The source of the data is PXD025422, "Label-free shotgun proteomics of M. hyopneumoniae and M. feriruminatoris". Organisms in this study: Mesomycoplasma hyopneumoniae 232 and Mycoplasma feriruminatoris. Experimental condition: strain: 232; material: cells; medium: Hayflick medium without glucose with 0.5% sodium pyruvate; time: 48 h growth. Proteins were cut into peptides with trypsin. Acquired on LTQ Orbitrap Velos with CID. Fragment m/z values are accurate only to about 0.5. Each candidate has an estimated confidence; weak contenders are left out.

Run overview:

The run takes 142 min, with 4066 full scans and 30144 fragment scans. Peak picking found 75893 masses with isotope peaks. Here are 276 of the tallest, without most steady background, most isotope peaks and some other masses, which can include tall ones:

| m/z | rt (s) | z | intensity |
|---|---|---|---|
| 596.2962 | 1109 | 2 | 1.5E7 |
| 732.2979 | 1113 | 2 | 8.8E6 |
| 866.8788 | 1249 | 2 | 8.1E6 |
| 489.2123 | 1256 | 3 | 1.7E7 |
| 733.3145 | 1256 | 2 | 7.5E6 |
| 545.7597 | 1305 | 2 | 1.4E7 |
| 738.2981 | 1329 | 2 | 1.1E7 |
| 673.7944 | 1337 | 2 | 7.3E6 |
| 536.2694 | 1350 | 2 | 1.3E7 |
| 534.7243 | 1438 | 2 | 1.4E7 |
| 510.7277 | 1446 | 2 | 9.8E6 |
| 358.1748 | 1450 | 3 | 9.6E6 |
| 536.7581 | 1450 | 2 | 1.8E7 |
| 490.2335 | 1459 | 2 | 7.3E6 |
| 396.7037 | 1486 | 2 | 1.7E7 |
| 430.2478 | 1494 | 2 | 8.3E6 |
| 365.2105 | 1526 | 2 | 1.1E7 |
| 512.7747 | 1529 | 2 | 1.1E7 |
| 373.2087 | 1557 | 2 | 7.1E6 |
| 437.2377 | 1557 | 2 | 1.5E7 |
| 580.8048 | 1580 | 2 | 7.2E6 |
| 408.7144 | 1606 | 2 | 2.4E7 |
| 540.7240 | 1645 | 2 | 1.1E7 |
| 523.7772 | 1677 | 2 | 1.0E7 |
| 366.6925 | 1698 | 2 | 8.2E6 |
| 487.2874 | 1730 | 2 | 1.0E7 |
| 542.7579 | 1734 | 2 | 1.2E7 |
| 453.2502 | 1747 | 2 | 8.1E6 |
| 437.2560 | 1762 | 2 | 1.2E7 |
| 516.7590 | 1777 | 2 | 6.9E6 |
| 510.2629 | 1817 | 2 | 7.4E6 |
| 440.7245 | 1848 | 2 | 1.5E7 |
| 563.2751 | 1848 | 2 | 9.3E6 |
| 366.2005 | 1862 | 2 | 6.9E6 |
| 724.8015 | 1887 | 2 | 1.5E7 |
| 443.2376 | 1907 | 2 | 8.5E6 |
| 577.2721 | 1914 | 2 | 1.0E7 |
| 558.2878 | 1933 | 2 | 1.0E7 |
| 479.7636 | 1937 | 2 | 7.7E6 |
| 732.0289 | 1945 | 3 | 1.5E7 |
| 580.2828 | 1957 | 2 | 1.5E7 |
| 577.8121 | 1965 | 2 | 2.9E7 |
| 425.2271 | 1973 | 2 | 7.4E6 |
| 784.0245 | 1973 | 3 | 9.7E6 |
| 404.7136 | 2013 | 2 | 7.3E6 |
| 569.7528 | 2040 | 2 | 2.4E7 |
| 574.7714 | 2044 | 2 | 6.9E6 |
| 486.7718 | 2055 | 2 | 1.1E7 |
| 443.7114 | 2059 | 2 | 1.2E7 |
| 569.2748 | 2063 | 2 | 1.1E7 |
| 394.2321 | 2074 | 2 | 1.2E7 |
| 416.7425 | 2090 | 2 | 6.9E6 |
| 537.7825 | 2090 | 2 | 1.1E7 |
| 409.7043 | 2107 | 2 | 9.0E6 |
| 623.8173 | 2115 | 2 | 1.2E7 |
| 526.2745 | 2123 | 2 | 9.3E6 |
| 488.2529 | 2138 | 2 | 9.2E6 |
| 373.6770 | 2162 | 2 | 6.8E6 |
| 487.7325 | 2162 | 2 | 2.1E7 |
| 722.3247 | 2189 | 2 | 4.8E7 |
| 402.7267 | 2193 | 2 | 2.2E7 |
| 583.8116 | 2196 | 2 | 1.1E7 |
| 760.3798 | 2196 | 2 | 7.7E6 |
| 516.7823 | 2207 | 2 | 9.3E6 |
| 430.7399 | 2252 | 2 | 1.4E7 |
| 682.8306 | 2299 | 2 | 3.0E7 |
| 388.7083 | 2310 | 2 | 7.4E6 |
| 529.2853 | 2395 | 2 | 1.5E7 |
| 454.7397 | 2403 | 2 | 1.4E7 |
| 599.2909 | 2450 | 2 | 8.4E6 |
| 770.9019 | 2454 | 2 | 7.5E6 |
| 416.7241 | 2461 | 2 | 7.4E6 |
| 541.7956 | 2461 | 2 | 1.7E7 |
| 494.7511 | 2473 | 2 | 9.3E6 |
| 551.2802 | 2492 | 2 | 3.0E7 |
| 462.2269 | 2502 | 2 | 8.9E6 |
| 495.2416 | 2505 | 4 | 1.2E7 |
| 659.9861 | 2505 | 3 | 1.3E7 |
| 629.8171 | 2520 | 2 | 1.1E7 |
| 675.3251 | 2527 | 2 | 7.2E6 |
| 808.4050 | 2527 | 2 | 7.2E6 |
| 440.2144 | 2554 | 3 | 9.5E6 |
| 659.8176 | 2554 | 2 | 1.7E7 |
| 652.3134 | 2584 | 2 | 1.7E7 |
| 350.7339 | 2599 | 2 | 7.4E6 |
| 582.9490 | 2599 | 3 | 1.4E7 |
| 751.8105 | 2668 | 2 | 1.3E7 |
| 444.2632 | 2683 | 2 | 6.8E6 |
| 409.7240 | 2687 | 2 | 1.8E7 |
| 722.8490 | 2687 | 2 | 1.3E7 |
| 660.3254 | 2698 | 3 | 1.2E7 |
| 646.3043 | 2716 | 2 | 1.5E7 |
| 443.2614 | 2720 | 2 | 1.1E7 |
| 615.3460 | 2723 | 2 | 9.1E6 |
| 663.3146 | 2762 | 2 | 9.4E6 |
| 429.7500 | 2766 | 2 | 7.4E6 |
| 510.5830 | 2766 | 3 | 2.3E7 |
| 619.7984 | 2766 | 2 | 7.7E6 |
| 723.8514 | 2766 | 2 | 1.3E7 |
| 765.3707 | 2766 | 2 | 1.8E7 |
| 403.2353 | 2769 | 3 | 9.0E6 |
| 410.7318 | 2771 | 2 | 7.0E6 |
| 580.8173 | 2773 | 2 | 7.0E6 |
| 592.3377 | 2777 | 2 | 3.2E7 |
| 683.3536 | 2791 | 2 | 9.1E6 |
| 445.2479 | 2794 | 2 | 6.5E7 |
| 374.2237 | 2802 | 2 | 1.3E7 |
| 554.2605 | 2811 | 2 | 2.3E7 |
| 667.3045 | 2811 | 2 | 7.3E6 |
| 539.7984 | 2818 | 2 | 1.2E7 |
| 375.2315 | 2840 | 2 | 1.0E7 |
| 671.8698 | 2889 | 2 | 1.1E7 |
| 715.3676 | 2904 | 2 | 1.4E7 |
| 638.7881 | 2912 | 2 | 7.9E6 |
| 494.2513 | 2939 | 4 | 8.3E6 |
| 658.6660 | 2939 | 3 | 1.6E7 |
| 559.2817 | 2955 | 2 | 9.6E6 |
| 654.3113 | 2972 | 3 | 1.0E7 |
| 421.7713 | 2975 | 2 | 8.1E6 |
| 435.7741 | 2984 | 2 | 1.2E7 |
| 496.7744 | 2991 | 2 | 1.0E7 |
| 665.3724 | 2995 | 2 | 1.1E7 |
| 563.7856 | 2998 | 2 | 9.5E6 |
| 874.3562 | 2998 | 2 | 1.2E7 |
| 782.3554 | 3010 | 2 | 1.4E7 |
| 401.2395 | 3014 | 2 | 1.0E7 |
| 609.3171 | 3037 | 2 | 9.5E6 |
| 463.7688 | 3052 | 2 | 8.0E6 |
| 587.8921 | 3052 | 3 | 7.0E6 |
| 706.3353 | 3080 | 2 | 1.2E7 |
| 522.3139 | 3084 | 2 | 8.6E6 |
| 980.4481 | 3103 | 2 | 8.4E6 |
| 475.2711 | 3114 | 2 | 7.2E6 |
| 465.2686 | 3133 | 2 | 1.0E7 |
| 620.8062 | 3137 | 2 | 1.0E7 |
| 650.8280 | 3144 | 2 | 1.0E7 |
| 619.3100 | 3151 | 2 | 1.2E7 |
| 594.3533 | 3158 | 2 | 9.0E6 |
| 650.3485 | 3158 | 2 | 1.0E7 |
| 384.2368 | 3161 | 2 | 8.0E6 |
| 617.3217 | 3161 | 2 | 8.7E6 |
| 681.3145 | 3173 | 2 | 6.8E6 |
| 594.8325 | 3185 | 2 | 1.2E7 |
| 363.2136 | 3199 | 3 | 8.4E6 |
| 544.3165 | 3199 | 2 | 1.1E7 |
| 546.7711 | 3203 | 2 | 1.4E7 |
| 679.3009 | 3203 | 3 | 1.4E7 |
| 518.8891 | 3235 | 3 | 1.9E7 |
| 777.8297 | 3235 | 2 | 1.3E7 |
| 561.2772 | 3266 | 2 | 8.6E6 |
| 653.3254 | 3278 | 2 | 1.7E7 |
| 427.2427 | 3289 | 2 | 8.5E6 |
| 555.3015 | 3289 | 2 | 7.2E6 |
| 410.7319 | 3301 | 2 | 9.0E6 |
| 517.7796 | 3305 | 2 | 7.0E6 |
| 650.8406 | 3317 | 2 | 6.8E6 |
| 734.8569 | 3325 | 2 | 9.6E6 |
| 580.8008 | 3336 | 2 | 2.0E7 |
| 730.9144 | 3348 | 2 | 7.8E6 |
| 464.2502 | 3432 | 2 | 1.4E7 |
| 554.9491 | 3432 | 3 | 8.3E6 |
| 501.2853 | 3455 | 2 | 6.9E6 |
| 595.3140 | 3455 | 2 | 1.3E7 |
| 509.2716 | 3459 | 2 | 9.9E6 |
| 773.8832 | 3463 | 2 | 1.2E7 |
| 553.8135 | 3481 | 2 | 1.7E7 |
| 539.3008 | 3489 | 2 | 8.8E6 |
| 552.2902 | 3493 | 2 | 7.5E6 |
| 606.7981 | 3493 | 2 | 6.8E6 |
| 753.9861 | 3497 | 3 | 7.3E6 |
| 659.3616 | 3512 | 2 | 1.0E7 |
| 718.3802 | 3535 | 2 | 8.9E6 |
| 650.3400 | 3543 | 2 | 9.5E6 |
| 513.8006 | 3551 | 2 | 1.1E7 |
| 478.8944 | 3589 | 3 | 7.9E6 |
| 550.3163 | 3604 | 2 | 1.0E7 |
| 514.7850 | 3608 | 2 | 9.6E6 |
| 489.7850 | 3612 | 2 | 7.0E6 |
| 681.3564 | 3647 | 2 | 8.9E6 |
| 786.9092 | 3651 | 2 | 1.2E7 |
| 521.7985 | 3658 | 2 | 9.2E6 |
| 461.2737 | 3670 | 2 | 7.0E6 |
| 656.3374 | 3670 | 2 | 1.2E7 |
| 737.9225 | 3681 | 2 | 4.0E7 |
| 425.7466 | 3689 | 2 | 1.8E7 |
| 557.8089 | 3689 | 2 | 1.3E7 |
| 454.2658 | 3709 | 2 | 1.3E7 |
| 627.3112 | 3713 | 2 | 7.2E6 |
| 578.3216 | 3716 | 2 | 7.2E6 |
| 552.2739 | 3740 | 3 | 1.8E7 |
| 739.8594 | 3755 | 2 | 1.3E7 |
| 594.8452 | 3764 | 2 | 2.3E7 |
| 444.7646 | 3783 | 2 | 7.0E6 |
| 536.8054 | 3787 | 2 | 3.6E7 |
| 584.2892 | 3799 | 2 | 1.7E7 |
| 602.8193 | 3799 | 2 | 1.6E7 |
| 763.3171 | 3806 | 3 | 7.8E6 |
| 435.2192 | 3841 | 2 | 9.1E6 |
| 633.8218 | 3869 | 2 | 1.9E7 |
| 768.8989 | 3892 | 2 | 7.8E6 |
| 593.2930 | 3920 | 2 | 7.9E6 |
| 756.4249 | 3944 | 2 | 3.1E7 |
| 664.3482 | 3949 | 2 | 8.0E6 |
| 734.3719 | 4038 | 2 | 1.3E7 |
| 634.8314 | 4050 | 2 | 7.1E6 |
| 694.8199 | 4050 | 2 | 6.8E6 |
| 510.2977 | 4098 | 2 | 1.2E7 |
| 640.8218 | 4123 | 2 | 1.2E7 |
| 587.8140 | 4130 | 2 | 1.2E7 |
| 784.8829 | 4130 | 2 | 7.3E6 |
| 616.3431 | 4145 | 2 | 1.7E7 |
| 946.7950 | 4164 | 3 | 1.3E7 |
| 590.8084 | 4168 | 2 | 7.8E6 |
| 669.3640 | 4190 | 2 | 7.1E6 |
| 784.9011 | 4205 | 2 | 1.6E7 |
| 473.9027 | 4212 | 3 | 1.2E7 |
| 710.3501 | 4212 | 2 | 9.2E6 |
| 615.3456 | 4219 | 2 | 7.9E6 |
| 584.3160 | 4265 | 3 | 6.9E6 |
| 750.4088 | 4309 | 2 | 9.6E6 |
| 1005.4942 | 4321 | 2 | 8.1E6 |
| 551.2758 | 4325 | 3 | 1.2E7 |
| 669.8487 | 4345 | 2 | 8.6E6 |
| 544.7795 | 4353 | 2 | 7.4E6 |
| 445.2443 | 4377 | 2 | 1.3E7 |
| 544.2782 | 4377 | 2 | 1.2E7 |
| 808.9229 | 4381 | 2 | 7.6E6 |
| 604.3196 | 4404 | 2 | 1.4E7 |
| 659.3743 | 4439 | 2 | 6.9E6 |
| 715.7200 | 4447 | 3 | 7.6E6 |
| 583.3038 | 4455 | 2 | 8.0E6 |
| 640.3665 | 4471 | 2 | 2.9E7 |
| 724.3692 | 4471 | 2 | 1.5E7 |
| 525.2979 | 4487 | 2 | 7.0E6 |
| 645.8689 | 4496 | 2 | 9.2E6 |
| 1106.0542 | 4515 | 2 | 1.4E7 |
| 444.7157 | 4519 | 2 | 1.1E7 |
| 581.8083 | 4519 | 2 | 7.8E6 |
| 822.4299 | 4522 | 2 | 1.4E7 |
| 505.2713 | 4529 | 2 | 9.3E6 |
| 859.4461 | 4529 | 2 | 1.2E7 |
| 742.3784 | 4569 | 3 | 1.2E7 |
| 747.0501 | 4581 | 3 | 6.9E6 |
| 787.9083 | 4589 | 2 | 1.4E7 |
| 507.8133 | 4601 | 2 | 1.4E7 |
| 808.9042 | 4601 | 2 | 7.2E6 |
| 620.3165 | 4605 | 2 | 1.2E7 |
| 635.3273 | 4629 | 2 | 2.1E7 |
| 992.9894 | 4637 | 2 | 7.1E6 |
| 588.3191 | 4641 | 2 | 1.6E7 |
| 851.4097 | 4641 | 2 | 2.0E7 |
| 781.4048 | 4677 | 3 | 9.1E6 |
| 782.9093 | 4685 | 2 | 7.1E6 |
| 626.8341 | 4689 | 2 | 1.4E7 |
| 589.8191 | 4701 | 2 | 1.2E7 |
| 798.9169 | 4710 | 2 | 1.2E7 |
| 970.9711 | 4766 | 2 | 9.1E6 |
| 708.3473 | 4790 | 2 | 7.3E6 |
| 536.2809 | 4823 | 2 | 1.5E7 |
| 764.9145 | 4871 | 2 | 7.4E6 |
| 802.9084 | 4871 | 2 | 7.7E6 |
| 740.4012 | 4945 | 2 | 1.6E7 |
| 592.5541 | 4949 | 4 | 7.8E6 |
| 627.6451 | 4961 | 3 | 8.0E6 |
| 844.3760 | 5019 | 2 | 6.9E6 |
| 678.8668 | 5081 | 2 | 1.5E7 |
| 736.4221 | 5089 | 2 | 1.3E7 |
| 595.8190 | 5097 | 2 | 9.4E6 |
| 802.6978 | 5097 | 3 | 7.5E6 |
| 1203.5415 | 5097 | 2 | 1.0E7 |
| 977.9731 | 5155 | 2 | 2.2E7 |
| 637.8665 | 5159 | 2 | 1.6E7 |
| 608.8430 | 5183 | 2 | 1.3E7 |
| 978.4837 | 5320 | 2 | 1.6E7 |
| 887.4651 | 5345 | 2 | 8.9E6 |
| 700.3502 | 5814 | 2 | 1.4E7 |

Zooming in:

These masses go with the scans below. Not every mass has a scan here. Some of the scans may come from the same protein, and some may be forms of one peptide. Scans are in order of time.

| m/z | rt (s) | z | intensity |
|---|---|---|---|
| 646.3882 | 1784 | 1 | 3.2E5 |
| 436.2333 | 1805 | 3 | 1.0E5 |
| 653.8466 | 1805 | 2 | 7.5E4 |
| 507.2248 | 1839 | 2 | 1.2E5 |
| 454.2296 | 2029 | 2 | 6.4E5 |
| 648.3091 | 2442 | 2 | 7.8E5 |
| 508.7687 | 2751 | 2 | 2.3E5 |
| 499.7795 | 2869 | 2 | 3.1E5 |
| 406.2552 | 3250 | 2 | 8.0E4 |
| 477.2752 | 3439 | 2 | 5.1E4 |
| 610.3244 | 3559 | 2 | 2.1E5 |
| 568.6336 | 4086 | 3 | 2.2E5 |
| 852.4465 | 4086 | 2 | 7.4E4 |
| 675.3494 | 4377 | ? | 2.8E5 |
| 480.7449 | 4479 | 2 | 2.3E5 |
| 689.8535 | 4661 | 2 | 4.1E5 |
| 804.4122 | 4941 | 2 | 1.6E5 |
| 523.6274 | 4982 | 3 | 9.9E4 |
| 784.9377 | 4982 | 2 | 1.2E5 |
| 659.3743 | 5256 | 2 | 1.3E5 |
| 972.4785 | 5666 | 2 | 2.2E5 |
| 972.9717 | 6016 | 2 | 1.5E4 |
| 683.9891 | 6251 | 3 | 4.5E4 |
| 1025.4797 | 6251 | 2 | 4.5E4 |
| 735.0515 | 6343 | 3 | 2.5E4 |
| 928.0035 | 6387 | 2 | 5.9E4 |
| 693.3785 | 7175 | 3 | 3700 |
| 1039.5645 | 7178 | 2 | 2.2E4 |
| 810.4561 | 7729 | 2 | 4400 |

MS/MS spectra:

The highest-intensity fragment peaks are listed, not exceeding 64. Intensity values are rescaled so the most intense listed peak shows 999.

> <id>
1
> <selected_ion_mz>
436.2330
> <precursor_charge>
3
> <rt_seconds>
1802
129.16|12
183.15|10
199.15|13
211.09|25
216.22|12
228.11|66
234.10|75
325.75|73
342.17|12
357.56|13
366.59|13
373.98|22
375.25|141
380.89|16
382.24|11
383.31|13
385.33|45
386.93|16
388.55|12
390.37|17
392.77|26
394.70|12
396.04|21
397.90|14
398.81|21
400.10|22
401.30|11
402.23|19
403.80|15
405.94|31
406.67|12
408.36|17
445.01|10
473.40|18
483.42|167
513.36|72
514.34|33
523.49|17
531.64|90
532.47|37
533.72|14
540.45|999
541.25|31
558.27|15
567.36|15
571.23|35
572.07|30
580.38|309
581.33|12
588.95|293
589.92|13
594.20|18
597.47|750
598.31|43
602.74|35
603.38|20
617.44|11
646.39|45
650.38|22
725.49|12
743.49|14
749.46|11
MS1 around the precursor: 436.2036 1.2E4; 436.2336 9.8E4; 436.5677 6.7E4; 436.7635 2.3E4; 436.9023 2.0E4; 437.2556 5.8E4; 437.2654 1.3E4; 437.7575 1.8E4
Proposed peptides:
1) INNSEVHGAPIR - 99%
Source protein: Proline--tRNA ligase (proS, Q600Q7, Mesomycoplasma hyopneumoniae)
Labelled peaks:
- b2-NH3, 211.09
- b2, 228.11
- y6^2, 325.75
- y7^2, 375.25
- y3, 385.33
- y9^2, 483.42
- y5, 513.36
- y5+i, 514.34
- y10-H2O^2 or y10-NH3^2, 531.64
- y10^2, 540.45
- y11^2, 597.47
- y6, 650.38

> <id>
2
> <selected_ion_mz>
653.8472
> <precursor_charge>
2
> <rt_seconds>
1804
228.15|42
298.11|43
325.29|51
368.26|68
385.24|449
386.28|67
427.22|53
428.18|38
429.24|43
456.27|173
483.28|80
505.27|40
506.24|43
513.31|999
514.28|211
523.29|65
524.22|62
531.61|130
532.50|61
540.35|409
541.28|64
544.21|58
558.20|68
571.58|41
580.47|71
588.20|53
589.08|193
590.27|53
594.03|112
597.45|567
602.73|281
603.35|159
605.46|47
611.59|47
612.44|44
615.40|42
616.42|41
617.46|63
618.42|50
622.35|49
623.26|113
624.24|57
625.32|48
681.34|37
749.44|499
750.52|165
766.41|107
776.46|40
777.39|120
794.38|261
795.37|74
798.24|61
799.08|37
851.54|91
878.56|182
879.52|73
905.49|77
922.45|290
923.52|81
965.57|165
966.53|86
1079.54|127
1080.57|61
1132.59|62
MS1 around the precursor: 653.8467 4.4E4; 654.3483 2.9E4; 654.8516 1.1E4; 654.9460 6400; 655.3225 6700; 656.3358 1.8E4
The same neutral mass as scan 1, at another charge and at about the same time. Shared peaks include scan 1's b2, y3, y5, y9^2, y10^2 and y11^2.
Proposed peptides:
1) INNSEVHGAPIR - 99%
Source protein: Proline--tRNA ligase (proS, Q600Q7, Mesomycoplasma hyopneumoniae)
Labelled peaks:
- b2, 228.15
- b3-NH3, 325.29
- y3-NH3, 368.26
- y3, 385.24
- y3+i, 386.28
- b4, 429.24
- y4, 456.27
- y9^2, 483.28
- y5, 513.31
- y5+i, 514.28
- y10^2, 540.35
- b5, 558.20
- y11^2, 597.45
- y7, 749.44
- y7+i, 750.52
- a7, 766.41
- b7-H2O, 776.46
- b7-NH3, 777.39
- b7, 794.38
- b7+i, 795.37
- b8, 851.54
- y8, 878.56
- y8+i, 879.52
- b9-NH3, 905.49
- b9, 922.45
- b9+i, 923.52
- y9, 965.57
- y9+i, 966.53
- y10, 1079.54
- y10+i, 1080.57
- b11, 1132.59

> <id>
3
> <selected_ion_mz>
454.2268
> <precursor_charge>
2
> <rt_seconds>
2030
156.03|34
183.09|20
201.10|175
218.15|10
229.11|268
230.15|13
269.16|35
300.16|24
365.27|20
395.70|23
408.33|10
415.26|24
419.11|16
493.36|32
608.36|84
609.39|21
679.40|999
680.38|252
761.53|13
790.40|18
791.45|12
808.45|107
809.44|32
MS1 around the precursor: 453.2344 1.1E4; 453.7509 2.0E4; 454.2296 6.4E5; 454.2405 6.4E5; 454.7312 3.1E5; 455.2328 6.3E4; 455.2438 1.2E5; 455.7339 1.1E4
Proposed peptides:
1) VEADQFAK - 90%
Source protein: Proline--tRNA ligase (proS, Q600Q7, Mesomycoplasma hyopneumoniae)
Labelled peaks:
- a2 or y2-NH3, 201.10
- y2, 218.15
- b2, 229.11
- b3, 300.16
- y3, 365.27
- y7-H2O^2, 395.70
- b4, 415.26
- y4, 493.36
- y5, 608.36
- y5+i, 609.39
- y6, 679.40
- y6+i, 680.38
- y7-H2O, 790.40
- y7, 808.45
- y7+i, 809.44

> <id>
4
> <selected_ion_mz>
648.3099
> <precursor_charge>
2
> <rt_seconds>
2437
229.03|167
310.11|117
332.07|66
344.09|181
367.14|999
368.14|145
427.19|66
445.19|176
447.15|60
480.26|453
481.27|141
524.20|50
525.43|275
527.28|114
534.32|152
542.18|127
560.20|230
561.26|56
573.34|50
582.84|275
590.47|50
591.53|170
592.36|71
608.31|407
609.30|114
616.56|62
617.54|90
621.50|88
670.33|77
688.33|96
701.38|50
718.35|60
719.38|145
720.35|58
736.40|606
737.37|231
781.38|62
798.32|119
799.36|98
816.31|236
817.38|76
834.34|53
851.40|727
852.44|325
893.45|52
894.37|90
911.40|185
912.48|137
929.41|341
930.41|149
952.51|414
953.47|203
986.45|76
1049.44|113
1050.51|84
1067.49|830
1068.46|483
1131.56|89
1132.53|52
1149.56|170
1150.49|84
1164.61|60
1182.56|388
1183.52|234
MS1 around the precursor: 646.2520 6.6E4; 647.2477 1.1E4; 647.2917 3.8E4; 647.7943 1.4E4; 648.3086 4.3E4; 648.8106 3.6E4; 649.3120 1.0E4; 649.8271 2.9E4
Proposed peptides:
1) IDDTDQQIGYK - 99%
Source protein: Proline--tRNA ligase (proS, Q600Q7, Mesomycoplasma hyopneumoniae)
Labelled peaks:
- b2, 229.03
- y2, 310.11
- b3, 344.09
- y3, 367.14
- y3+i, 368.14
- b4-H2O, 427.19
- b4, 445.19
- y4, 480.26
- y4+i, 481.27
- y9-H2O^2, 525.43
- y9^2, 534.32
- b5-H2O, 542.18
- b5, 560.20
- b5+i, 561.26
- y5, 608.31
- y5+i, 609.30
- b6-H2O, 670.33
- b6, 688.33
- y6-H2O, 718.35
- y6-NH3, 719.38
- y6-NH3+i, 720.35
- y6, 736.40
- y6+i, 737.37
- b7-H2O, 798.32
- b7, 816.31
- b7+i, 817.38
- y7-NH3, 834.34
- y7, 851.40
- y7+i, 852.44
- b8-H2O, 911.40
- b8-H2O+i, 912.48
- b8, 929.41
- b8+i, 930.41
- y8, 952.51
- y8+i, 953.47
- b9, 986.45
- y9-H2O, 1049.44
- y9-H2O+i, 1050.51
- y9, 1067.49
- y9+i, 1068.46
- b10-H2O, 1131.56
- b10, 1149.56
- b10+i, 1150.49
- y10-H2O, 1164.61
- y10, 1182.56
- y10+i, 1183.52

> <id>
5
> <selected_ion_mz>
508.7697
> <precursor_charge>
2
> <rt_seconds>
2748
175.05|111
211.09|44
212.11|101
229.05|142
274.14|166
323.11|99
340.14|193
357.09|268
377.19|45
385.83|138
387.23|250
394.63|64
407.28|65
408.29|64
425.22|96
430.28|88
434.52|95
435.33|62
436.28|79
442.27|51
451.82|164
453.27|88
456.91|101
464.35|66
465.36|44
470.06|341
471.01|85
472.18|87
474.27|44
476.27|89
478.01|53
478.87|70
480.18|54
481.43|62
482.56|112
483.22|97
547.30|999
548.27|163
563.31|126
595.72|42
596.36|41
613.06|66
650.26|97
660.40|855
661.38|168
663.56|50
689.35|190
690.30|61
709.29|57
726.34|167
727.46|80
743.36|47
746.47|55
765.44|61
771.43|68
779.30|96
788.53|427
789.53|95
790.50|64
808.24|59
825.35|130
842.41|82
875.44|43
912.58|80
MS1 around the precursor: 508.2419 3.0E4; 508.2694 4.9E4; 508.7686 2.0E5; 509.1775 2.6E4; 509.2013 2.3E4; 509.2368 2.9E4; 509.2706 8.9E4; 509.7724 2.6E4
Proposed peptides:
1) NNQIC[Carbamidomethyl]LVR - 98%
Source protein: Proline--tRNA ligase (proS, Q600Q7, Mesomycoplasma hyopneumoniae)
Labelled peaks:
- y1, 175.05
- b2-H2O, 211.09
- b2-NH3, 212.11
- b2, 229.05
- y2, 274.14
- b3-NH3, 340.14
- b3, 357.09
- y3, 387.23
- a4, 442.27
- y7^2, 451.82
- b4-NH3, 453.27
- b4, 470.06
- b4+i, 471.01
- y4, 547.30
- y4+i, 548.27
- y5, 660.40
- y5+i, 661.38
- b6-NH3, 726.34
- b6-NH3+i, 727.46
- b6, 743.36
- y6-NH3, 771.43
- y6, 788.53
- y6+i, 789.53
- b7-NH3, 825.35
- b7, 842.41

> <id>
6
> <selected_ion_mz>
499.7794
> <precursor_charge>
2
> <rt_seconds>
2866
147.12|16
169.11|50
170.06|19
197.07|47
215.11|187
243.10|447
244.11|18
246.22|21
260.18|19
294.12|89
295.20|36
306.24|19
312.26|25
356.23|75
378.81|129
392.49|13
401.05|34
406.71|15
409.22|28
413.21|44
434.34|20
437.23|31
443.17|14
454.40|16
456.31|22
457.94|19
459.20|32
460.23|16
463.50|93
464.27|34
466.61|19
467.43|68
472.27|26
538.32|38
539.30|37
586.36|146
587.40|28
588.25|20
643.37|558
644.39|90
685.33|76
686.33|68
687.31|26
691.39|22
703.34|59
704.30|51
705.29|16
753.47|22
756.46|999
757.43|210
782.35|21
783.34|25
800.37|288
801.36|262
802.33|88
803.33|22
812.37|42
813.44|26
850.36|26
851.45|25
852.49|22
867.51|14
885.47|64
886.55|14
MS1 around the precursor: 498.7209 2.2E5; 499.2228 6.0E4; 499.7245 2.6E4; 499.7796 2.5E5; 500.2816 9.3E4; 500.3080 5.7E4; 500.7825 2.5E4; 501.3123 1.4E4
Proposed peptides:
1) IEIGPNEVK - 99%
Source protein: Proline--tRNA ligase (proS, Q600Q7, Mesomycoplasma hyopneumoniae)
Labelled peaks:
- y1, 147.12
- a2, 215.11
- b2, 243.10
- y2, 246.22
- y5^2, 294.12
- b3, 356.23
- y7^2, 378.81
- b4, 413.21
- y4-NH3, 472.27
- y5, 586.36
- y5+i, 587.40
- y6, 643.37
- y6+i, 644.39
- b7, 753.47
- y7, 756.46
- y7+i, 757.43
- b8, 852.49
- y8, 885.47
- y8+i, 886.55

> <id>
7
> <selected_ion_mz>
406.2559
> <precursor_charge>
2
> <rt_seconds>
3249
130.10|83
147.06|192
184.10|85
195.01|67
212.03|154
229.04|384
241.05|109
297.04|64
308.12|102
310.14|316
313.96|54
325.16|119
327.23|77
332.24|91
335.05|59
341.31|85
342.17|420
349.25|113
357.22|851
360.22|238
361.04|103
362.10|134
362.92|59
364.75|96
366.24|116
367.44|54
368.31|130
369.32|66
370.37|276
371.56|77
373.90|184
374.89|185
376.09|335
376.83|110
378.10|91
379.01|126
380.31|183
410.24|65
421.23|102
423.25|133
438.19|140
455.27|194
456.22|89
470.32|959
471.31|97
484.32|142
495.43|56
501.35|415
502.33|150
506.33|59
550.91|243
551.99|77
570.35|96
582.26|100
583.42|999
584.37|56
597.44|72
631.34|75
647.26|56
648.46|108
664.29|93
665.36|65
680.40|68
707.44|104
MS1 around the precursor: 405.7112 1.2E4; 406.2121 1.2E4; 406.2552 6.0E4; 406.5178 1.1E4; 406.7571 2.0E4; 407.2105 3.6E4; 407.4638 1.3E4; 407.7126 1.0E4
Proposed peptides:
1) NNILPIK - 99%
Source protein: Proline--tRNA ligase (proS, Q600Q7, Mesomycoplasma hyopneumoniae)
Labelled peaks:
- y1-NH3, 130.10
- y1, 147.06
- b2-NH3, 212.03
- b2, 229.04
- b3-NH3, 325.16
- b3, 342.17
- y6^2, 349.25
- y3, 357.22
- b4-NH3, 438.19
- b4, 455.27
- y4, 470.32
- y4+i, 471.31
- y5, 583.42
- y5+i, 584.37
- b6, 665.36
- y6-NH3, 680.40

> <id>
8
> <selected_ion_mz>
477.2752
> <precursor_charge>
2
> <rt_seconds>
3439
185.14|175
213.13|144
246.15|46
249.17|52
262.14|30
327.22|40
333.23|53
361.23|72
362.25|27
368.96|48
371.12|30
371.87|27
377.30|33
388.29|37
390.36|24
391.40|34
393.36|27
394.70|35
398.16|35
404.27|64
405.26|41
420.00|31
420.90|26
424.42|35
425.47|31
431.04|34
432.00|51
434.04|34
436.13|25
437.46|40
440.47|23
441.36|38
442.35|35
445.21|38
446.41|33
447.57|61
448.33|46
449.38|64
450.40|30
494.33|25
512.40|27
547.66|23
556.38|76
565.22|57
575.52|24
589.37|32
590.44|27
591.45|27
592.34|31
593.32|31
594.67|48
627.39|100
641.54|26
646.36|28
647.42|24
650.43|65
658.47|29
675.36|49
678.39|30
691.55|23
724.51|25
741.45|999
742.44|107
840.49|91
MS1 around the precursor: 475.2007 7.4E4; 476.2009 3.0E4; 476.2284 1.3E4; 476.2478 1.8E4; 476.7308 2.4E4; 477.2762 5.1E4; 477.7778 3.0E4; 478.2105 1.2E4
Proposed peptides:
1) IVNAYFVK - 99%
Source protein: Proline--tRNA ligase (proS, Q600Q7, Mesomycoplasma hyopneumoniae)
Labelled peaks:
- a2, 185.14
- b2, 213.13
- y2, 246.15
- b3, 327.22
- y3, 393.36
- y4, 556.38
- y5, 627.39
- y6, 741.45
- y6+i, 742.44
- y7, 840.49

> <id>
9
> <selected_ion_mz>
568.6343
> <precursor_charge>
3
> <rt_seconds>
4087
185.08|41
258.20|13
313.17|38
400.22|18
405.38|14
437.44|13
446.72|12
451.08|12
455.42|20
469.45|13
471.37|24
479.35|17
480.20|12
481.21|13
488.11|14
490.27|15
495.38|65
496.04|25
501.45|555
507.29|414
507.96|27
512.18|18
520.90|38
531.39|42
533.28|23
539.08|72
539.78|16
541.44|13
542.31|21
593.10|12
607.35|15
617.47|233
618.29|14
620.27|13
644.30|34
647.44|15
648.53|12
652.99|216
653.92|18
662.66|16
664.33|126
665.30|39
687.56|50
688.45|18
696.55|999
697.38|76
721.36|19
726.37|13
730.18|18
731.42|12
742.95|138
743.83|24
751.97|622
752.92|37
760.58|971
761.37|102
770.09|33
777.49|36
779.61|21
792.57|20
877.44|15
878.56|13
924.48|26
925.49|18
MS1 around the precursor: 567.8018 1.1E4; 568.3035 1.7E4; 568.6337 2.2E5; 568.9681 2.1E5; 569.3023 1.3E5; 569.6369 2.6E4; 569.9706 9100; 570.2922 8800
Proposed peptides:
1) ALQSATAHFLGQNFAK - 99%
Source protein: Proline--tRNA ligase (proS, Q600Q7, Mesomycoplasma hyopneumoniae)
Labelled peaks:
- b2, 185.08
- b3, 313.17
- b5, 471.37
- y14^3, 507.29
- b10^2, 520.90
- y9^2, 531.39
- y11^2, 617.47
- y12^2, 652.99
- y6, 664.33
- y6+i, 665.30
- y13^2, 696.55
- y14^2, 760.58
- y7, 777.49
- b15^2, 779.61
- y8, 924.48
- y8+i, 925.49

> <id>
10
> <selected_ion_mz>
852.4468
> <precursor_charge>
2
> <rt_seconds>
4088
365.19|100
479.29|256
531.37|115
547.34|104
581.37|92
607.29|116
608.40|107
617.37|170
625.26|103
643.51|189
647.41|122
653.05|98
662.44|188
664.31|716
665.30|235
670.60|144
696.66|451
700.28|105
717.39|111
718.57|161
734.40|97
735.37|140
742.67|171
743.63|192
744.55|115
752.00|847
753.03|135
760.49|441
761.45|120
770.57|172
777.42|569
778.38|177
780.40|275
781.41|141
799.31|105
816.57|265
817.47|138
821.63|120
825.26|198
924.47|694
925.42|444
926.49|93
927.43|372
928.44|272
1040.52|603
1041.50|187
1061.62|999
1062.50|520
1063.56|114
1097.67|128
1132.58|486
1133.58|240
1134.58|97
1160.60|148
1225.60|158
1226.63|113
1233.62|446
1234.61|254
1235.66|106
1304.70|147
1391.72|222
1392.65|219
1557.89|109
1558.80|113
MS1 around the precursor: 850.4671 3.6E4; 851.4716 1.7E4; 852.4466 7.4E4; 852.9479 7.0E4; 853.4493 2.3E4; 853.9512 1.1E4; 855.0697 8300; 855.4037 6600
The same neutral mass as scan 9, in a different charge state and at about the same time. Recurring here: scan 9's y6, y7, y8, y9^2, y11^2, y12^2, y13^2 and y14^2.
Proposed peptides:
1) ALQSATAHFLGQNFAK - 99%
Source protein: Proline--tRNA ligase (proS, Q600Q7, Mesomycoplasma hyopneumoniae)
Labelled peaks:
- y3, 365.19
- y4, 479.29
- y9^2, 531.37
- y5, 607.29
- y11^2, 617.37
- b7-H2O, 625.26
- y12^2, 653.05
- y6, 664.31
- y6+i, 665.30
- y13^2, 696.66
- y14^2, 760.49
- y7, 777.42
- y7+i, 778.38
- b8, 780.40
- b8+i, 781.41
- y8, 924.47
- y8+i, 925.42
- b9, 927.43
- b9+i, 928.44
- b10, 1040.52
- b10+i, 1041.50
- y9, 1061.62
- y9+i, 1062.50
- b11, 1097.67
- y10, 1132.58
- y10+i, 1133.58
- b12, 1225.60
- b12+i, 1226.63
- y11, 1233.62
- y11+i, 1234.61
- y12, 1304.70
- y13, 1391.72
- y13+i, 1392.65
- b15, 1557.89
- b15+i, 1558.80

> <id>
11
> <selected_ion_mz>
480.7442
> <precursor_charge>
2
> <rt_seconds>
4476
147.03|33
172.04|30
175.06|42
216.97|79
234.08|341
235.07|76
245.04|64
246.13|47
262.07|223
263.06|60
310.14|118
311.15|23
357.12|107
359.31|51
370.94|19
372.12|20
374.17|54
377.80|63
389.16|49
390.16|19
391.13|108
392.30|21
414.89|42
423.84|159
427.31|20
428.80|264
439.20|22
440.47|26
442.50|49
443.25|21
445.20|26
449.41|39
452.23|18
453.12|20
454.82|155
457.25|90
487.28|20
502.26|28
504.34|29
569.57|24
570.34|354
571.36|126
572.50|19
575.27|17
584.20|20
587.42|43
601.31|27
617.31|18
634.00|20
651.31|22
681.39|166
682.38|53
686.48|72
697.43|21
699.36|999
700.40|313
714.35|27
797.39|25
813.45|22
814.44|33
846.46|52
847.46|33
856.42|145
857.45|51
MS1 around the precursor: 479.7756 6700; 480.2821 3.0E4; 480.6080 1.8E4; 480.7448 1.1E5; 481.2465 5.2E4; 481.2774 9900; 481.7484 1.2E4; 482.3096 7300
Proposed peptides:
1) NFEIFYK - 99%
Source protein: Proline--tRNA ligase (proS, Q600Q7, Mesomycoplasma hyopneumoniae)
Labelled peaks:
- y1, 147.03
- a2, 234.08
- b2-NH3, 245.04
- b2, 262.07
- y2, 310.14
- b3-NH3, 374.17
- b3, 391.13
- b3+i, 392.30
- y6^2, 423.84
- y3-H2O, 439.20
- y3, 457.25
- b4, 504.34
- y4, 570.34
- y4+i, 571.36
- b5, 651.31
- y5-H2O, 681.39
- y5, 699.36
- y5+i, 700.40
- b6-NH3, 797.39
- b6, 814.44
- y6, 846.46
- y6+i, 847.46

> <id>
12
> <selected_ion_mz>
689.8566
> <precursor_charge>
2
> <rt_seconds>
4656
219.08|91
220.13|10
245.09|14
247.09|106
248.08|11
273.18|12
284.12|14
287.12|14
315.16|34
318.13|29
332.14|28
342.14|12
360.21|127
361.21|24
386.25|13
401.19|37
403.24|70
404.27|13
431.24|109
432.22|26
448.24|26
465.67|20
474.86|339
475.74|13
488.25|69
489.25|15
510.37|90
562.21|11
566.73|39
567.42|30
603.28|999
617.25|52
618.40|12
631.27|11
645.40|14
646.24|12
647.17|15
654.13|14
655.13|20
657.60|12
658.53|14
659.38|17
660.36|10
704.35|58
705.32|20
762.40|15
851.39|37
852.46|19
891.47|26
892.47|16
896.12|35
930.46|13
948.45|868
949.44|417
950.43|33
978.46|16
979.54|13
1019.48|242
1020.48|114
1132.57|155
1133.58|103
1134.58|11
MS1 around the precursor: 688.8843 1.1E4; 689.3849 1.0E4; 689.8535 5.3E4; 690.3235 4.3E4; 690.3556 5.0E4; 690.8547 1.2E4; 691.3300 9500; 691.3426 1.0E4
Proposed peptides:
1) FVIAPFSESPER - 99%
Source protein: Proline--tRNA ligase (proS, Q600Q7, Mesomycoplasma hyopneumoniae)
Labelled peaks:
- a2, 219.08
- b2, 247.09
- a3, 332.14
- b3, 360.21
- b3+i, 361.21
- y3, 401.19
- a4, 403.24
- b4, 431.24
- b4+i, 432.22
- y8^2, 474.86
- y4, 488.25
- y4+i, 489.25
- b5-H2O or y9^2, 510.37
- y10^2, 566.73
- y5, 617.25
- y5+i, 618.40
- y6, 704.35
- y6+i, 705.32
- y7, 851.39
- y7+i, 852.46
- b8, 891.47
- b8+i, 892.47
- y8, 948.45
- y8+i, 949.44
- y9, 1019.48
- y9+i, 1020.48
- y10, 1132.57
- y10+i, 1133.58

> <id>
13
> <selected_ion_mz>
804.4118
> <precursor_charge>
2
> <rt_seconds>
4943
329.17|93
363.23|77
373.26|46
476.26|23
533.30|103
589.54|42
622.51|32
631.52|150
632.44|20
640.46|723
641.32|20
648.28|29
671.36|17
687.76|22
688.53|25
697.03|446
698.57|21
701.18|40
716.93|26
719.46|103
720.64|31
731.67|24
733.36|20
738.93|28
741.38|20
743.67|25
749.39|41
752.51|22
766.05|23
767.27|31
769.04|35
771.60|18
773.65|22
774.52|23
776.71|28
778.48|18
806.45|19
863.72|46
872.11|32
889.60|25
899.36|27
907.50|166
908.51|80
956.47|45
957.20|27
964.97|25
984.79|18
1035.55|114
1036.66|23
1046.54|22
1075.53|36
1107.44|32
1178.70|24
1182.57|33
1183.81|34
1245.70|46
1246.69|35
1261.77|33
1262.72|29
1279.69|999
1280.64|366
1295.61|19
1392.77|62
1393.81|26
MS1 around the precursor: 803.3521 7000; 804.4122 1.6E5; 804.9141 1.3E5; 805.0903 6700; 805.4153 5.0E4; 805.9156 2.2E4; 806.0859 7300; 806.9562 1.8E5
Proposed peptides:
1) SQIPFQTSWGLSTR - 99%
Source protein: Proline--tRNA ligase (proS, Q600Q7, Mesomycoplasma hyopneumoniae)
Labelled peaks:
- b3, 329.17
- y3, 363.23
- y4, 476.26
- y5, 533.30
- y11-H2O^2, 631.52
- y11^2, 640.46
- y12^2, 697.03
- y6, 719.46
- y6+i, 720.64
- y7, 806.45
- y8, 907.50
- y8+i, 908.51
- y9, 1035.55
- y9+i, 1036.66
- b9, 1075.53
- y10, 1182.57
- b11, 1245.70
- b11+i, 1246.69
- y11, 1279.69
- y11+i, 1280.64
- y12, 1392.77
- y12+i, 1393.81

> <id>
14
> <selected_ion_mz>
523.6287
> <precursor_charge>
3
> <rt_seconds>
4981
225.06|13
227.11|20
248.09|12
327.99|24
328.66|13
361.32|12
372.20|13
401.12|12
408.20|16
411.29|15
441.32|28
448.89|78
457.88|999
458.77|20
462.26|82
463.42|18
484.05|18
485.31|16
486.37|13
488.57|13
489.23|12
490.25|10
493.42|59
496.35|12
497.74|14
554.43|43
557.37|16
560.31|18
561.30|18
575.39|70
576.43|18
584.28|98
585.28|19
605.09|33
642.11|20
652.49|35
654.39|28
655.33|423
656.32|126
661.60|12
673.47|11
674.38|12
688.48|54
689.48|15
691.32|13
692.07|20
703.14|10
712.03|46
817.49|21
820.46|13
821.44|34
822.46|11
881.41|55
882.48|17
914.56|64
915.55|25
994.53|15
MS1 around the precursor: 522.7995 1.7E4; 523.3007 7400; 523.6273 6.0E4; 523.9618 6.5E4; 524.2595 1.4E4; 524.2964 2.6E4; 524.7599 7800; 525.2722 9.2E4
Proposed peptides:
1) HIEGFAPELLTITK - 99%
Source protein: Proline--tRNA ligase (proS, Q600Q7, Mesomycoplasma hyopneumoniae)
Labelled peaks:
- b8^2, 441.32
- y8-H2O^2, 448.89
- y8^2, 457.88
- y4, 462.26
- y4+i, 463.42
- y9^2, 493.42
- b10^2, 554.43
- y5, 575.39
- y5+i, 576.43
- b5, 584.28
- b5+i, 585.28
- b11^2, 605.09
- b12-H2O^2, 652.49
- b6, 655.33
- b6+i, 656.32
- y6, 688.48
- y6+i, 689.48
- b13^2, 712.03
- y7, 817.49
- b8, 881.41
- b8+i, 882.48
- y8, 914.56
- y8+i, 915.55

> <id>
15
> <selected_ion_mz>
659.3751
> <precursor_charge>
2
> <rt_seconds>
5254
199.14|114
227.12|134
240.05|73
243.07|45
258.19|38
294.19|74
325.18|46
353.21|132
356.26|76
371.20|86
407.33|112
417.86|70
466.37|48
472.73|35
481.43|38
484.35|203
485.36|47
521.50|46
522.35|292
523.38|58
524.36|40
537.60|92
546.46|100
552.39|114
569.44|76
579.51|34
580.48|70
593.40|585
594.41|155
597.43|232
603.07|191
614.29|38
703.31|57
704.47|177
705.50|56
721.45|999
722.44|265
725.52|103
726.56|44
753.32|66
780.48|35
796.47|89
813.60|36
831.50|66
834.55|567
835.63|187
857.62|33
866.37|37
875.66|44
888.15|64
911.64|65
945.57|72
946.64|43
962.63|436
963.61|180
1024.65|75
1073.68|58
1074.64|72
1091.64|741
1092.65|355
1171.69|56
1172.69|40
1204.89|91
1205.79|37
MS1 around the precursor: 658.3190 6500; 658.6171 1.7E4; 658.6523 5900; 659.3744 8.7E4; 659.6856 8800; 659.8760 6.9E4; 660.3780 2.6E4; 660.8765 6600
Proposed peptides:
1) ILEQIQADLFK - 99%
Source protein: Proline--tRNA ligase (proS, Q600Q7, Mesomycoplasma hyopneumoniae)
Labelled peaks:
- a2, 199.14
- b2, 227.12
- y2, 294.19
- b3, 356.26
- y3, 407.33
- y7^2, 417.86
- b4-H2O, 466.37
- b4, 484.35
- b4+i, 485.36
- y4, 522.35
- y4+i, 523.38
- y9^2, 546.46
- a5, 569.44
- b5-H2O, 579.51
- b5-NH3, 580.48
- y5, 593.40
- y5+i, 594.41
- b5, 597.43
- y10^2, 603.07
- y6-NH3, 704.47
- y6-NH3+i, 705.50
- y6, 721.45
- y6+i, 722.44
- b6, 725.52
- b6+i, 726.56
- b7, 796.47
- y7, 834.55
- y7+i, 835.63
- b8, 911.64
- y8-NH3, 945.57
- y8-NH3+i, 946.64
- y8, 962.63
- y8+i, 963.61
- b9, 1024.65
- y9-H2O, 1073.68
- y9-NH3, 1074.64
- y9, 1091.64
- y9+i, 1092.65
- b10, 1171.69
- b10+i, 1172.69
- y10, 1204.89
- y10+i, 1205.79

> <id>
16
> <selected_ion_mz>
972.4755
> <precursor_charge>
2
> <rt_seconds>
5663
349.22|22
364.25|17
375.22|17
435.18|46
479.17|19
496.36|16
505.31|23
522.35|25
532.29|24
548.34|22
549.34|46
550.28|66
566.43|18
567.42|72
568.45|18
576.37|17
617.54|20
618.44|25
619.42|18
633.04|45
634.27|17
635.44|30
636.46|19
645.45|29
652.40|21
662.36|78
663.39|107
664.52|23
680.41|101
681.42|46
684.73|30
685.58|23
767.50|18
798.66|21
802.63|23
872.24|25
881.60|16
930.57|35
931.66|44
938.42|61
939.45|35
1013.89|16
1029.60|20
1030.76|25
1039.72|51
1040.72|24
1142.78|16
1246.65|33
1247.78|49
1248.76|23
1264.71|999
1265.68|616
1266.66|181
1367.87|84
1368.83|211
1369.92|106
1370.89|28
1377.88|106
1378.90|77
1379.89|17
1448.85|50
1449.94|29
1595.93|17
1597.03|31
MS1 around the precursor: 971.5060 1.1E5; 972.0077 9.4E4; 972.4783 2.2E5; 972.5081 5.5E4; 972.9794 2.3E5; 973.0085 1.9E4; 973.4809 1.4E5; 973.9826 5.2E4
Proposed peptides:
1) NSFFALPQTGNSIFSGEK - 98%
Source protein: Proline--tRNA ligase (proS, Q600Q7, Mesomycoplasma hyopneumoniae)
Labelled peaks:
- b3, 349.22
- b4, 496.36
- y12^2, 633.04
- a6, 652.40
- b6-NH3 or y6-NH3, 663.39
- b6 or y6, 680.41
- y7, 767.50
- y15^2, 798.66
- y16^2, 872.24
- y8, 881.60
- y9, 938.42
- y9+i, 939.45
- y10, 1039.72
- y10+i, 1040.72
- y12, 1264.71
- y12+i, 1265.68
- y13 or b13, 1377.88
- y14, 1448.85
- y14+i, 1449.94

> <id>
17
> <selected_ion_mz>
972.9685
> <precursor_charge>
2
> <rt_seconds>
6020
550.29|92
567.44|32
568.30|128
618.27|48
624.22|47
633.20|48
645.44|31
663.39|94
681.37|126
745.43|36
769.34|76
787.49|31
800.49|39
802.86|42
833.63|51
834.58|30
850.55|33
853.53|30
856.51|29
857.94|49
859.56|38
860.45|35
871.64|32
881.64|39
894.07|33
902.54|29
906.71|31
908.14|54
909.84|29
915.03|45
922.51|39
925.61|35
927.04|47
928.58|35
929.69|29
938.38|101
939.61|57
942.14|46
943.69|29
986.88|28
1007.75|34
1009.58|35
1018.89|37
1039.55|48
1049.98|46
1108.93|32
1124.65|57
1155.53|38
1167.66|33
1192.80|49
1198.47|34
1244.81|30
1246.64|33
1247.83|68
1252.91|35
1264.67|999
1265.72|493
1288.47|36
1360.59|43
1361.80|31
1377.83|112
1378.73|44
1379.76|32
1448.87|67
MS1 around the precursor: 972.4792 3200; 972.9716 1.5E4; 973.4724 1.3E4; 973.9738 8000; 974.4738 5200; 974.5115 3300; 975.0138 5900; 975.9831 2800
Relative to scan 16, this peptide measures about 0.99 Da heavier. Recurring here: scan 16's y9, y10, y12 and y14.
Proposed peptides:
1) N[Deamidated]SFFALPQTGNSIFSGEK - 98%
Source protein: Proline--tRNA ligase (proS, Q600Q7, Mesomycoplasma hyopneumoniae)
Labelled peaks:
- b5-H2O or y5-NH3, 550.29
- y5, 567.44
- b5, 568.30
- b6-H2O or y6-NH3, 663.39
- b6, 681.37
- y9, 938.38
- y10, 1039.55
- y11, 1167.66
- y12-H2O, 1246.64
- y12, 1264.67
- y13, 1377.83
- b13, 1378.73
- b13+i, 1379.76
- y14, 1448.87

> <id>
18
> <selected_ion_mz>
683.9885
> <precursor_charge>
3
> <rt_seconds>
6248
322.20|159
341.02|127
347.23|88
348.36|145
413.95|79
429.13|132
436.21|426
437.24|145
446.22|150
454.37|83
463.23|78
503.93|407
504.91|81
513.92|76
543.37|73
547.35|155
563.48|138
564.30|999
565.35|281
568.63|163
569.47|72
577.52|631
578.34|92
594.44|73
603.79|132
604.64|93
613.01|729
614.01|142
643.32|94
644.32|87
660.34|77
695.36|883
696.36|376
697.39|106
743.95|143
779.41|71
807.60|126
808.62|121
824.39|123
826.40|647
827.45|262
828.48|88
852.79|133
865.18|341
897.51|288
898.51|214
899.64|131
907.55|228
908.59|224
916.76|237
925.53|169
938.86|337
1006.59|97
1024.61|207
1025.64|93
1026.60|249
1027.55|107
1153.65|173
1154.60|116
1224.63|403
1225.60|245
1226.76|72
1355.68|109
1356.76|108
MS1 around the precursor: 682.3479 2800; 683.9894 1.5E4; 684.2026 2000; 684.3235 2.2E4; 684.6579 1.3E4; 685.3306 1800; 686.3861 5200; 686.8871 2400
Proposed peptides:
1) FAGAVNTYTVEAMMQNFR - 99%
Source protein: Proline--tRNA ligase (proS, Q600Q7, Mesomycoplasma hyopneumoniae)
Labelled peaks:
- y2, 322.20
- b4, 347.23
- y5^2, 348.36
- y6^2, 413.95
- y3, 436.21
- y3+i, 437.24
- b5, 446.22
- b9-H2O^2, 454.37
- b9^2, 463.23
- b10-H2O^2, 503.93
- y8^2, 513.92
- b6-NH3, 543.37
- y4-NH3, 547.35
- y9^2, 563.48
- y4, 564.30
- y4+i, 565.35
- b11^2, 577.52
- b12-H2O^2, 603.79
- b12^2, 613.01
- b7-H2O, 643.32
- y5, 695.36
- y5+i, 696.36
- b14^2, 743.95
- b8, 824.39
- y6, 826.40
- y6+i, 827.45
- y14^2, 852.79
- b16^2, 865.18
- y7, 897.51
- y7+i, 898.51
- y16-H2O^2 or b9-H2O, 907.55
- y16^2, 916.76
- b9, 925.53
- b17^2, 938.86
- b10, 1024.61
- b10+i, 1025.64
- y8, 1026.60
- y8+i, 1027.55
- b11, 1153.65
- b11+i, 1154.60
- b12, 1224.63
- b12+i, 1225.60
- b13, 1355.68
- b13+i, 1356.76

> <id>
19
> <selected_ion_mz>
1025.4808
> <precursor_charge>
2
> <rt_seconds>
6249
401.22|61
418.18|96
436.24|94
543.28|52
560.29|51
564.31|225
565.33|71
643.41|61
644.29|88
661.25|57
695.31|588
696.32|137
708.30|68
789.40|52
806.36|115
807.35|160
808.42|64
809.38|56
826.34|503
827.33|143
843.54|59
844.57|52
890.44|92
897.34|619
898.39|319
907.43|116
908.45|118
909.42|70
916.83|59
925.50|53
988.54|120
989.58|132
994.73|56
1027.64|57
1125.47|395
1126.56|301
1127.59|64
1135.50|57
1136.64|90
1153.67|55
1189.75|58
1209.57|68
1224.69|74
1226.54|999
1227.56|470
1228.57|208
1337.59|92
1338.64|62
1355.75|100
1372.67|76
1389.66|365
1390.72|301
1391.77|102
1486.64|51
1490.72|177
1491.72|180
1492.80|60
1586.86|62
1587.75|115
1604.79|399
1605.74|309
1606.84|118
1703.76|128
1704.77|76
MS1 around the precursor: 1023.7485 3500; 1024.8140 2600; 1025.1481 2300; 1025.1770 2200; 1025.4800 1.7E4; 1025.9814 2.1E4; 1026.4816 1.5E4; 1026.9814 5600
The same neutral mass as scan 18, in a different charge state and at about the same time. The peaks in common include that scan's b11, b12, b13, y3, y4, y5, y6 and y7.
Proposed peptides:
1) FAGAVNTYTVEAMMQNFR - 99%
Source protein: Proline--tRNA ligase (proS, Q600Q7, Mesomycoplasma hyopneumoniae)
Labelled peaks:
- a5 or y3-H2O, 418.18
- y3, 436.24
- b6-NH3, 543.28
- b6, 560.29
- y4, 564.31
- y4+i, 565.33
- b7-H2O, 643.41
- b7-NH3, 644.29
- b7, 661.25
- y5, 695.31
- y5+i, 696.32
- b8-H2O, 806.36
- b8-NH3, 807.35
- y6, 826.34
- y6+i, 827.33
- y14-H2O^2, 843.54
- y7, 897.34
- y7+i, 898.39
- b9-H2O, 907.43
- b9-NH3, 908.45
- b9-NH3+i, 909.42
- b9, 925.50
- y9, 1125.47
- y9+i, 1126.56
- b11-H2O, 1135.50
- b11-NH3, 1136.64
- b11, 1153.67
- y10-NH3, 1209.57
- b12, 1224.69
- y10, 1226.54
- y10+i, 1227.56
- b13-H2O, 1337.59
- b13, 1355.75
- y11-NH3, 1372.67
- y11, 1389.66
- y11+i, 1390.72
- b14, 1486.64
- y12, 1490.72
- y12+i, 1491.72
- y13-NH3, 1587.75
- y13, 1604.79
- y13+i, 1605.74
- y14, 1703.76
- y14+i, 1704.77

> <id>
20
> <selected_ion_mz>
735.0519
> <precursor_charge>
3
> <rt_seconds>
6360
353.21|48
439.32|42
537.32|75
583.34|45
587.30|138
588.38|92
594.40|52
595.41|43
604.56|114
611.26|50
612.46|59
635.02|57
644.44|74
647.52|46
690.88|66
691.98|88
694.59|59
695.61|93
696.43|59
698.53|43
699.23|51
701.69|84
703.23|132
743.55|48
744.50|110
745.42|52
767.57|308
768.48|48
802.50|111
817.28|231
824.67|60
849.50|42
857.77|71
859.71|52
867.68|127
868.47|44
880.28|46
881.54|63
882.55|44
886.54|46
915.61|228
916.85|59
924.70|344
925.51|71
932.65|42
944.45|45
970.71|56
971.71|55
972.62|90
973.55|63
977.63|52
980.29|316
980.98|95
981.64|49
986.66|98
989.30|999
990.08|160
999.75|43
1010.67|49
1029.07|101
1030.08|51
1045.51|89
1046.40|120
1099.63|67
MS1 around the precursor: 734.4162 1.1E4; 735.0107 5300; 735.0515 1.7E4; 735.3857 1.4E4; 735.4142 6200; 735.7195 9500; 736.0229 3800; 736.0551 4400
Proposed peptides:
1) LLENTVFVNSINEFEHAVK - 99%
Source protein: Proline--tRNA ligase (proS, Q600Q7, Mesomycoplasma hyopneumoniae)
Labelled peaks:
- y5, 583.34
- y10^2, 587.30
- y11^2, 644.44
- y13^2, 767.57
- y14^2 or b7, 817.28
- y15^2, 867.68
- y16-H2O^2, 915.61
- y16^2, 924.70
- y17^2, 989.30
- b18^2, 1029.07
- y18^2, 1045.51

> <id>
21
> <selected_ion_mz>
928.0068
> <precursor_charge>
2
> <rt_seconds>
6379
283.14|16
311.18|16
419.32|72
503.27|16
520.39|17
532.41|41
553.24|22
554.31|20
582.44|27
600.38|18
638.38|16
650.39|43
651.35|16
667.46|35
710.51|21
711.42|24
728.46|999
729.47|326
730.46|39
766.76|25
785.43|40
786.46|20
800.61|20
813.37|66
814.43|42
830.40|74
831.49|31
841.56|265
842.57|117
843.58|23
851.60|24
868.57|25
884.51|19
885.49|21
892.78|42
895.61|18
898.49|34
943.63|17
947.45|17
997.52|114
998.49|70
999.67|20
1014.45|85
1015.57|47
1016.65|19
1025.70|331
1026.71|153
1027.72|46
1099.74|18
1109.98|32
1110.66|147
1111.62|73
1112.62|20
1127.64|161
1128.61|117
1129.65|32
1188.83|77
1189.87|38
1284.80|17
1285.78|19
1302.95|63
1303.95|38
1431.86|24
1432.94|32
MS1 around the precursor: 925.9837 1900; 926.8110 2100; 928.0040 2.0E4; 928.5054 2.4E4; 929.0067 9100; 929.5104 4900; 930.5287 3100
Proposed peptides:
1) YFLENYLAIPVISGQK - 99%
Source protein: Proline--tRNA ligase (proS, Q600Q7, Mesomycoplasma hyopneumoniae)
Labelled peaks:
- b2, 311.18
- y4, 419.32
- y5, 532.41
- b4, 553.24
- b5-NH3, 650.39
- b5-NH3+i, 651.35
- b5, 667.46
- y7-H2O, 710.51
- y7-NH3, 711.42
- y7, 728.46
- y7+i, 729.47
- b6-NH3, 813.37
- b6-NH3+i, 814.43
- b6, 830.40
- b6+i, 831.49
- y8, 841.56
- y8+i, 842.57
- b8-NH3, 997.52
- b8-NH3+i, 998.49
- b8, 1014.45
- b8+i, 1015.57
- y10, 1025.70
- y10+i, 1026.71
- b9-NH3, 1110.66
- b9-NH3+i, 1111.62
- b9, 1127.64
- b9+i, 1128.61
- y11, 1188.83
- y11+i, 1189.87
- y12-H2O, 1284.80
- y12, 1302.95
- y12+i, 1303.95
- y13, 1431.86

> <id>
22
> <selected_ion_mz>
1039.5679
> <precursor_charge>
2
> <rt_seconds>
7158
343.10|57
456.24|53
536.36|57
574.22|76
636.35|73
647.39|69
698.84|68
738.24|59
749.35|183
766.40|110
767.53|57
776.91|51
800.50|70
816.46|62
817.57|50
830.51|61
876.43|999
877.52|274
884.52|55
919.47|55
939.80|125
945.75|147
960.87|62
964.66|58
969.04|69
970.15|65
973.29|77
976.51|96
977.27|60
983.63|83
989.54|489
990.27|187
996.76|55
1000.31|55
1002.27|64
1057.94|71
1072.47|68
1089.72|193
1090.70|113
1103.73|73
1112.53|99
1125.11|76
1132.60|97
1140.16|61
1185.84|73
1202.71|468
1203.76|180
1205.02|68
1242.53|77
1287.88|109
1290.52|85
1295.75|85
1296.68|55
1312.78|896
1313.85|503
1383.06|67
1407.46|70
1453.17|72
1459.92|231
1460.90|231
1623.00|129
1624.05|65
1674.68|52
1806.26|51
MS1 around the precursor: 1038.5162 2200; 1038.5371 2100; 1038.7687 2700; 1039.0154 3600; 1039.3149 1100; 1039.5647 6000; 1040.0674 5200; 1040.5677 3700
Proposed peptides:
1) IENVYFPLLIPQDFIEK - 90%
Source protein: Proline--tRNA ligase (proS, Q600Q7, Mesomycoplasma hyopneumoniae)
Labelled peaks:
- b4, 456.24
- y4, 536.36
- b6-NH3, 749.35
- b6, 766.40
- b6+i, 767.53
- y7, 876.43
- y7+i, 877.52
- b8, 976.51
- y8, 989.54
- b9, 1089.72
- b9+i, 1090.70
- b10, 1202.71
- b10+i, 1203.76
- y11-NH3, 1295.75
- y11-NH3+i, 1296.68
- y11, 1312.78
- y11+i, 1313.85
- y12, 1459.92
- y12+i, 1460.90
- y13, 1623.00
- y13+i, 1624.05

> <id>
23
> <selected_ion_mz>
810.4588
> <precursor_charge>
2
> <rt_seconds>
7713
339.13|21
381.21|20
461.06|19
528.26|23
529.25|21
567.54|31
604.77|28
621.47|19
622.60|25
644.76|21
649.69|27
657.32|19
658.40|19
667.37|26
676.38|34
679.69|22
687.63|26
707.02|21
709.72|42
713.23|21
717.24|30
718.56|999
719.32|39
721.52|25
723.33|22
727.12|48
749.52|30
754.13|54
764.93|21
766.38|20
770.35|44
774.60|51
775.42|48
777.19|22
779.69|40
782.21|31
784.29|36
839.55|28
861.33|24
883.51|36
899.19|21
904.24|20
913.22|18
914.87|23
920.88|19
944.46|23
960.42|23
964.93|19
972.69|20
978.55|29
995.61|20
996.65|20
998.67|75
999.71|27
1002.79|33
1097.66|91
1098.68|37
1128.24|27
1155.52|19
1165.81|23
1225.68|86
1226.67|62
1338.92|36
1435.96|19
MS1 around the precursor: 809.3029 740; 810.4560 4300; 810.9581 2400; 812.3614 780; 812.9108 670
Proposed peptides:
1) IAPIQVDILEFFSK - 99%
Source protein: Proline--tRNA ligase (proS, Q600Q7, Mesomycoplasma hyopneumoniae)
Labelled peaks:
- y3, 381.21
- y4, 528.26
- b6, 622.60
- y5, 657.32
- y12^2, 718.56
- y13^2, 754.13
- y6, 770.35
- y7, 883.51
- y8, 998.67
- y8+i, 999.71
- y9, 1097.66
- y9+i, 1098.68
- y10, 1225.68
- y10+i, 1226.67
- y11, 1338.92

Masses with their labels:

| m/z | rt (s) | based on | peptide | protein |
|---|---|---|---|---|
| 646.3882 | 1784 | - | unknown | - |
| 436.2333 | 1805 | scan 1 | INNSEVHGAPIR | proS |
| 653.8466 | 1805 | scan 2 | INNSEVHGAPIR | proS |
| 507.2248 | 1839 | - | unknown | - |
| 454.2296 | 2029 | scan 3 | VEADQFAK | proS |
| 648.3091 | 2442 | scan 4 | IDDTDQQIGYK | proS |
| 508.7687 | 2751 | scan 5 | NNQIC[Carbamidomethyl]LVR | proS |
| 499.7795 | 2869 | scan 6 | IEIGPNEVK | proS |
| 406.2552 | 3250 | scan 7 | NNILPIK | proS |
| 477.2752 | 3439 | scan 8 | IVNAYFVK | proS |
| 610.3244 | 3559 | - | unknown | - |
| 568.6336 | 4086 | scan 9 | ALQSATAHFLGQNFAK | proS |
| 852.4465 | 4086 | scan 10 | ALQSATAHFLGQNFAK | proS |
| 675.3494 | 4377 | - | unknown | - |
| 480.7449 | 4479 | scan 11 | NFEIFYK | proS |
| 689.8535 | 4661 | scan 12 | FVIAPFSESPER | proS |
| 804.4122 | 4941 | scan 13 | SQIPFQTSWGLSTR | proS |
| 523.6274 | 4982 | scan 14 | HIEGFAPELLTITK | proS |
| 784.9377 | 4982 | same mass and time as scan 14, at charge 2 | HIEGFAPELLTITK | proS |
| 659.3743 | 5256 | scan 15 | ILEQIQADLFK | proS |
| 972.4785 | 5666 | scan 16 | NSFFALPQTGNSIFSGEK | proS |
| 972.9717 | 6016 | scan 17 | N[Deamidated]SFFALPQTGNSIFSGEK | proS |
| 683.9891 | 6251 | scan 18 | FAGAVNTYTVEAMMQNFR | proS |
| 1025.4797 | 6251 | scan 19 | FAGAVNTYTVEAMMQNFR | proS |
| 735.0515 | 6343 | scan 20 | LLENTVFVNSINEFEHAVK | proS |
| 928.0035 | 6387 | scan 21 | YFLENYLAIPVISGQK | proS |
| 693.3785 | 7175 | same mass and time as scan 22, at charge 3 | IENVYFPLLIPQDFIEK | proS |
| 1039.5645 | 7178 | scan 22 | IENVYFPLLIPQDFIEK | proS |
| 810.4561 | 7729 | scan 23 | IAPIQVDILEFFSK | proS |

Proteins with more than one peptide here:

- Scans 1, 2, 3, 4, 5, 6, 7, 8, 9, 10, 11, 12, 13, 14, 15, 16, 17, 18, 19, 20, 21, 22 and 23: 19 peptides of Proline--tRNA ligase (proS, Q600Q7, Mesomycoplasma hyopneumoniae). These scans cover residues 53-60, 63-79, 83-96, 127-133, 169-176, 184-199, 205-245, 251-264, 285-298, 323-362, 383-393, 399-417, 421-432 and 451-468 of its 479 residues.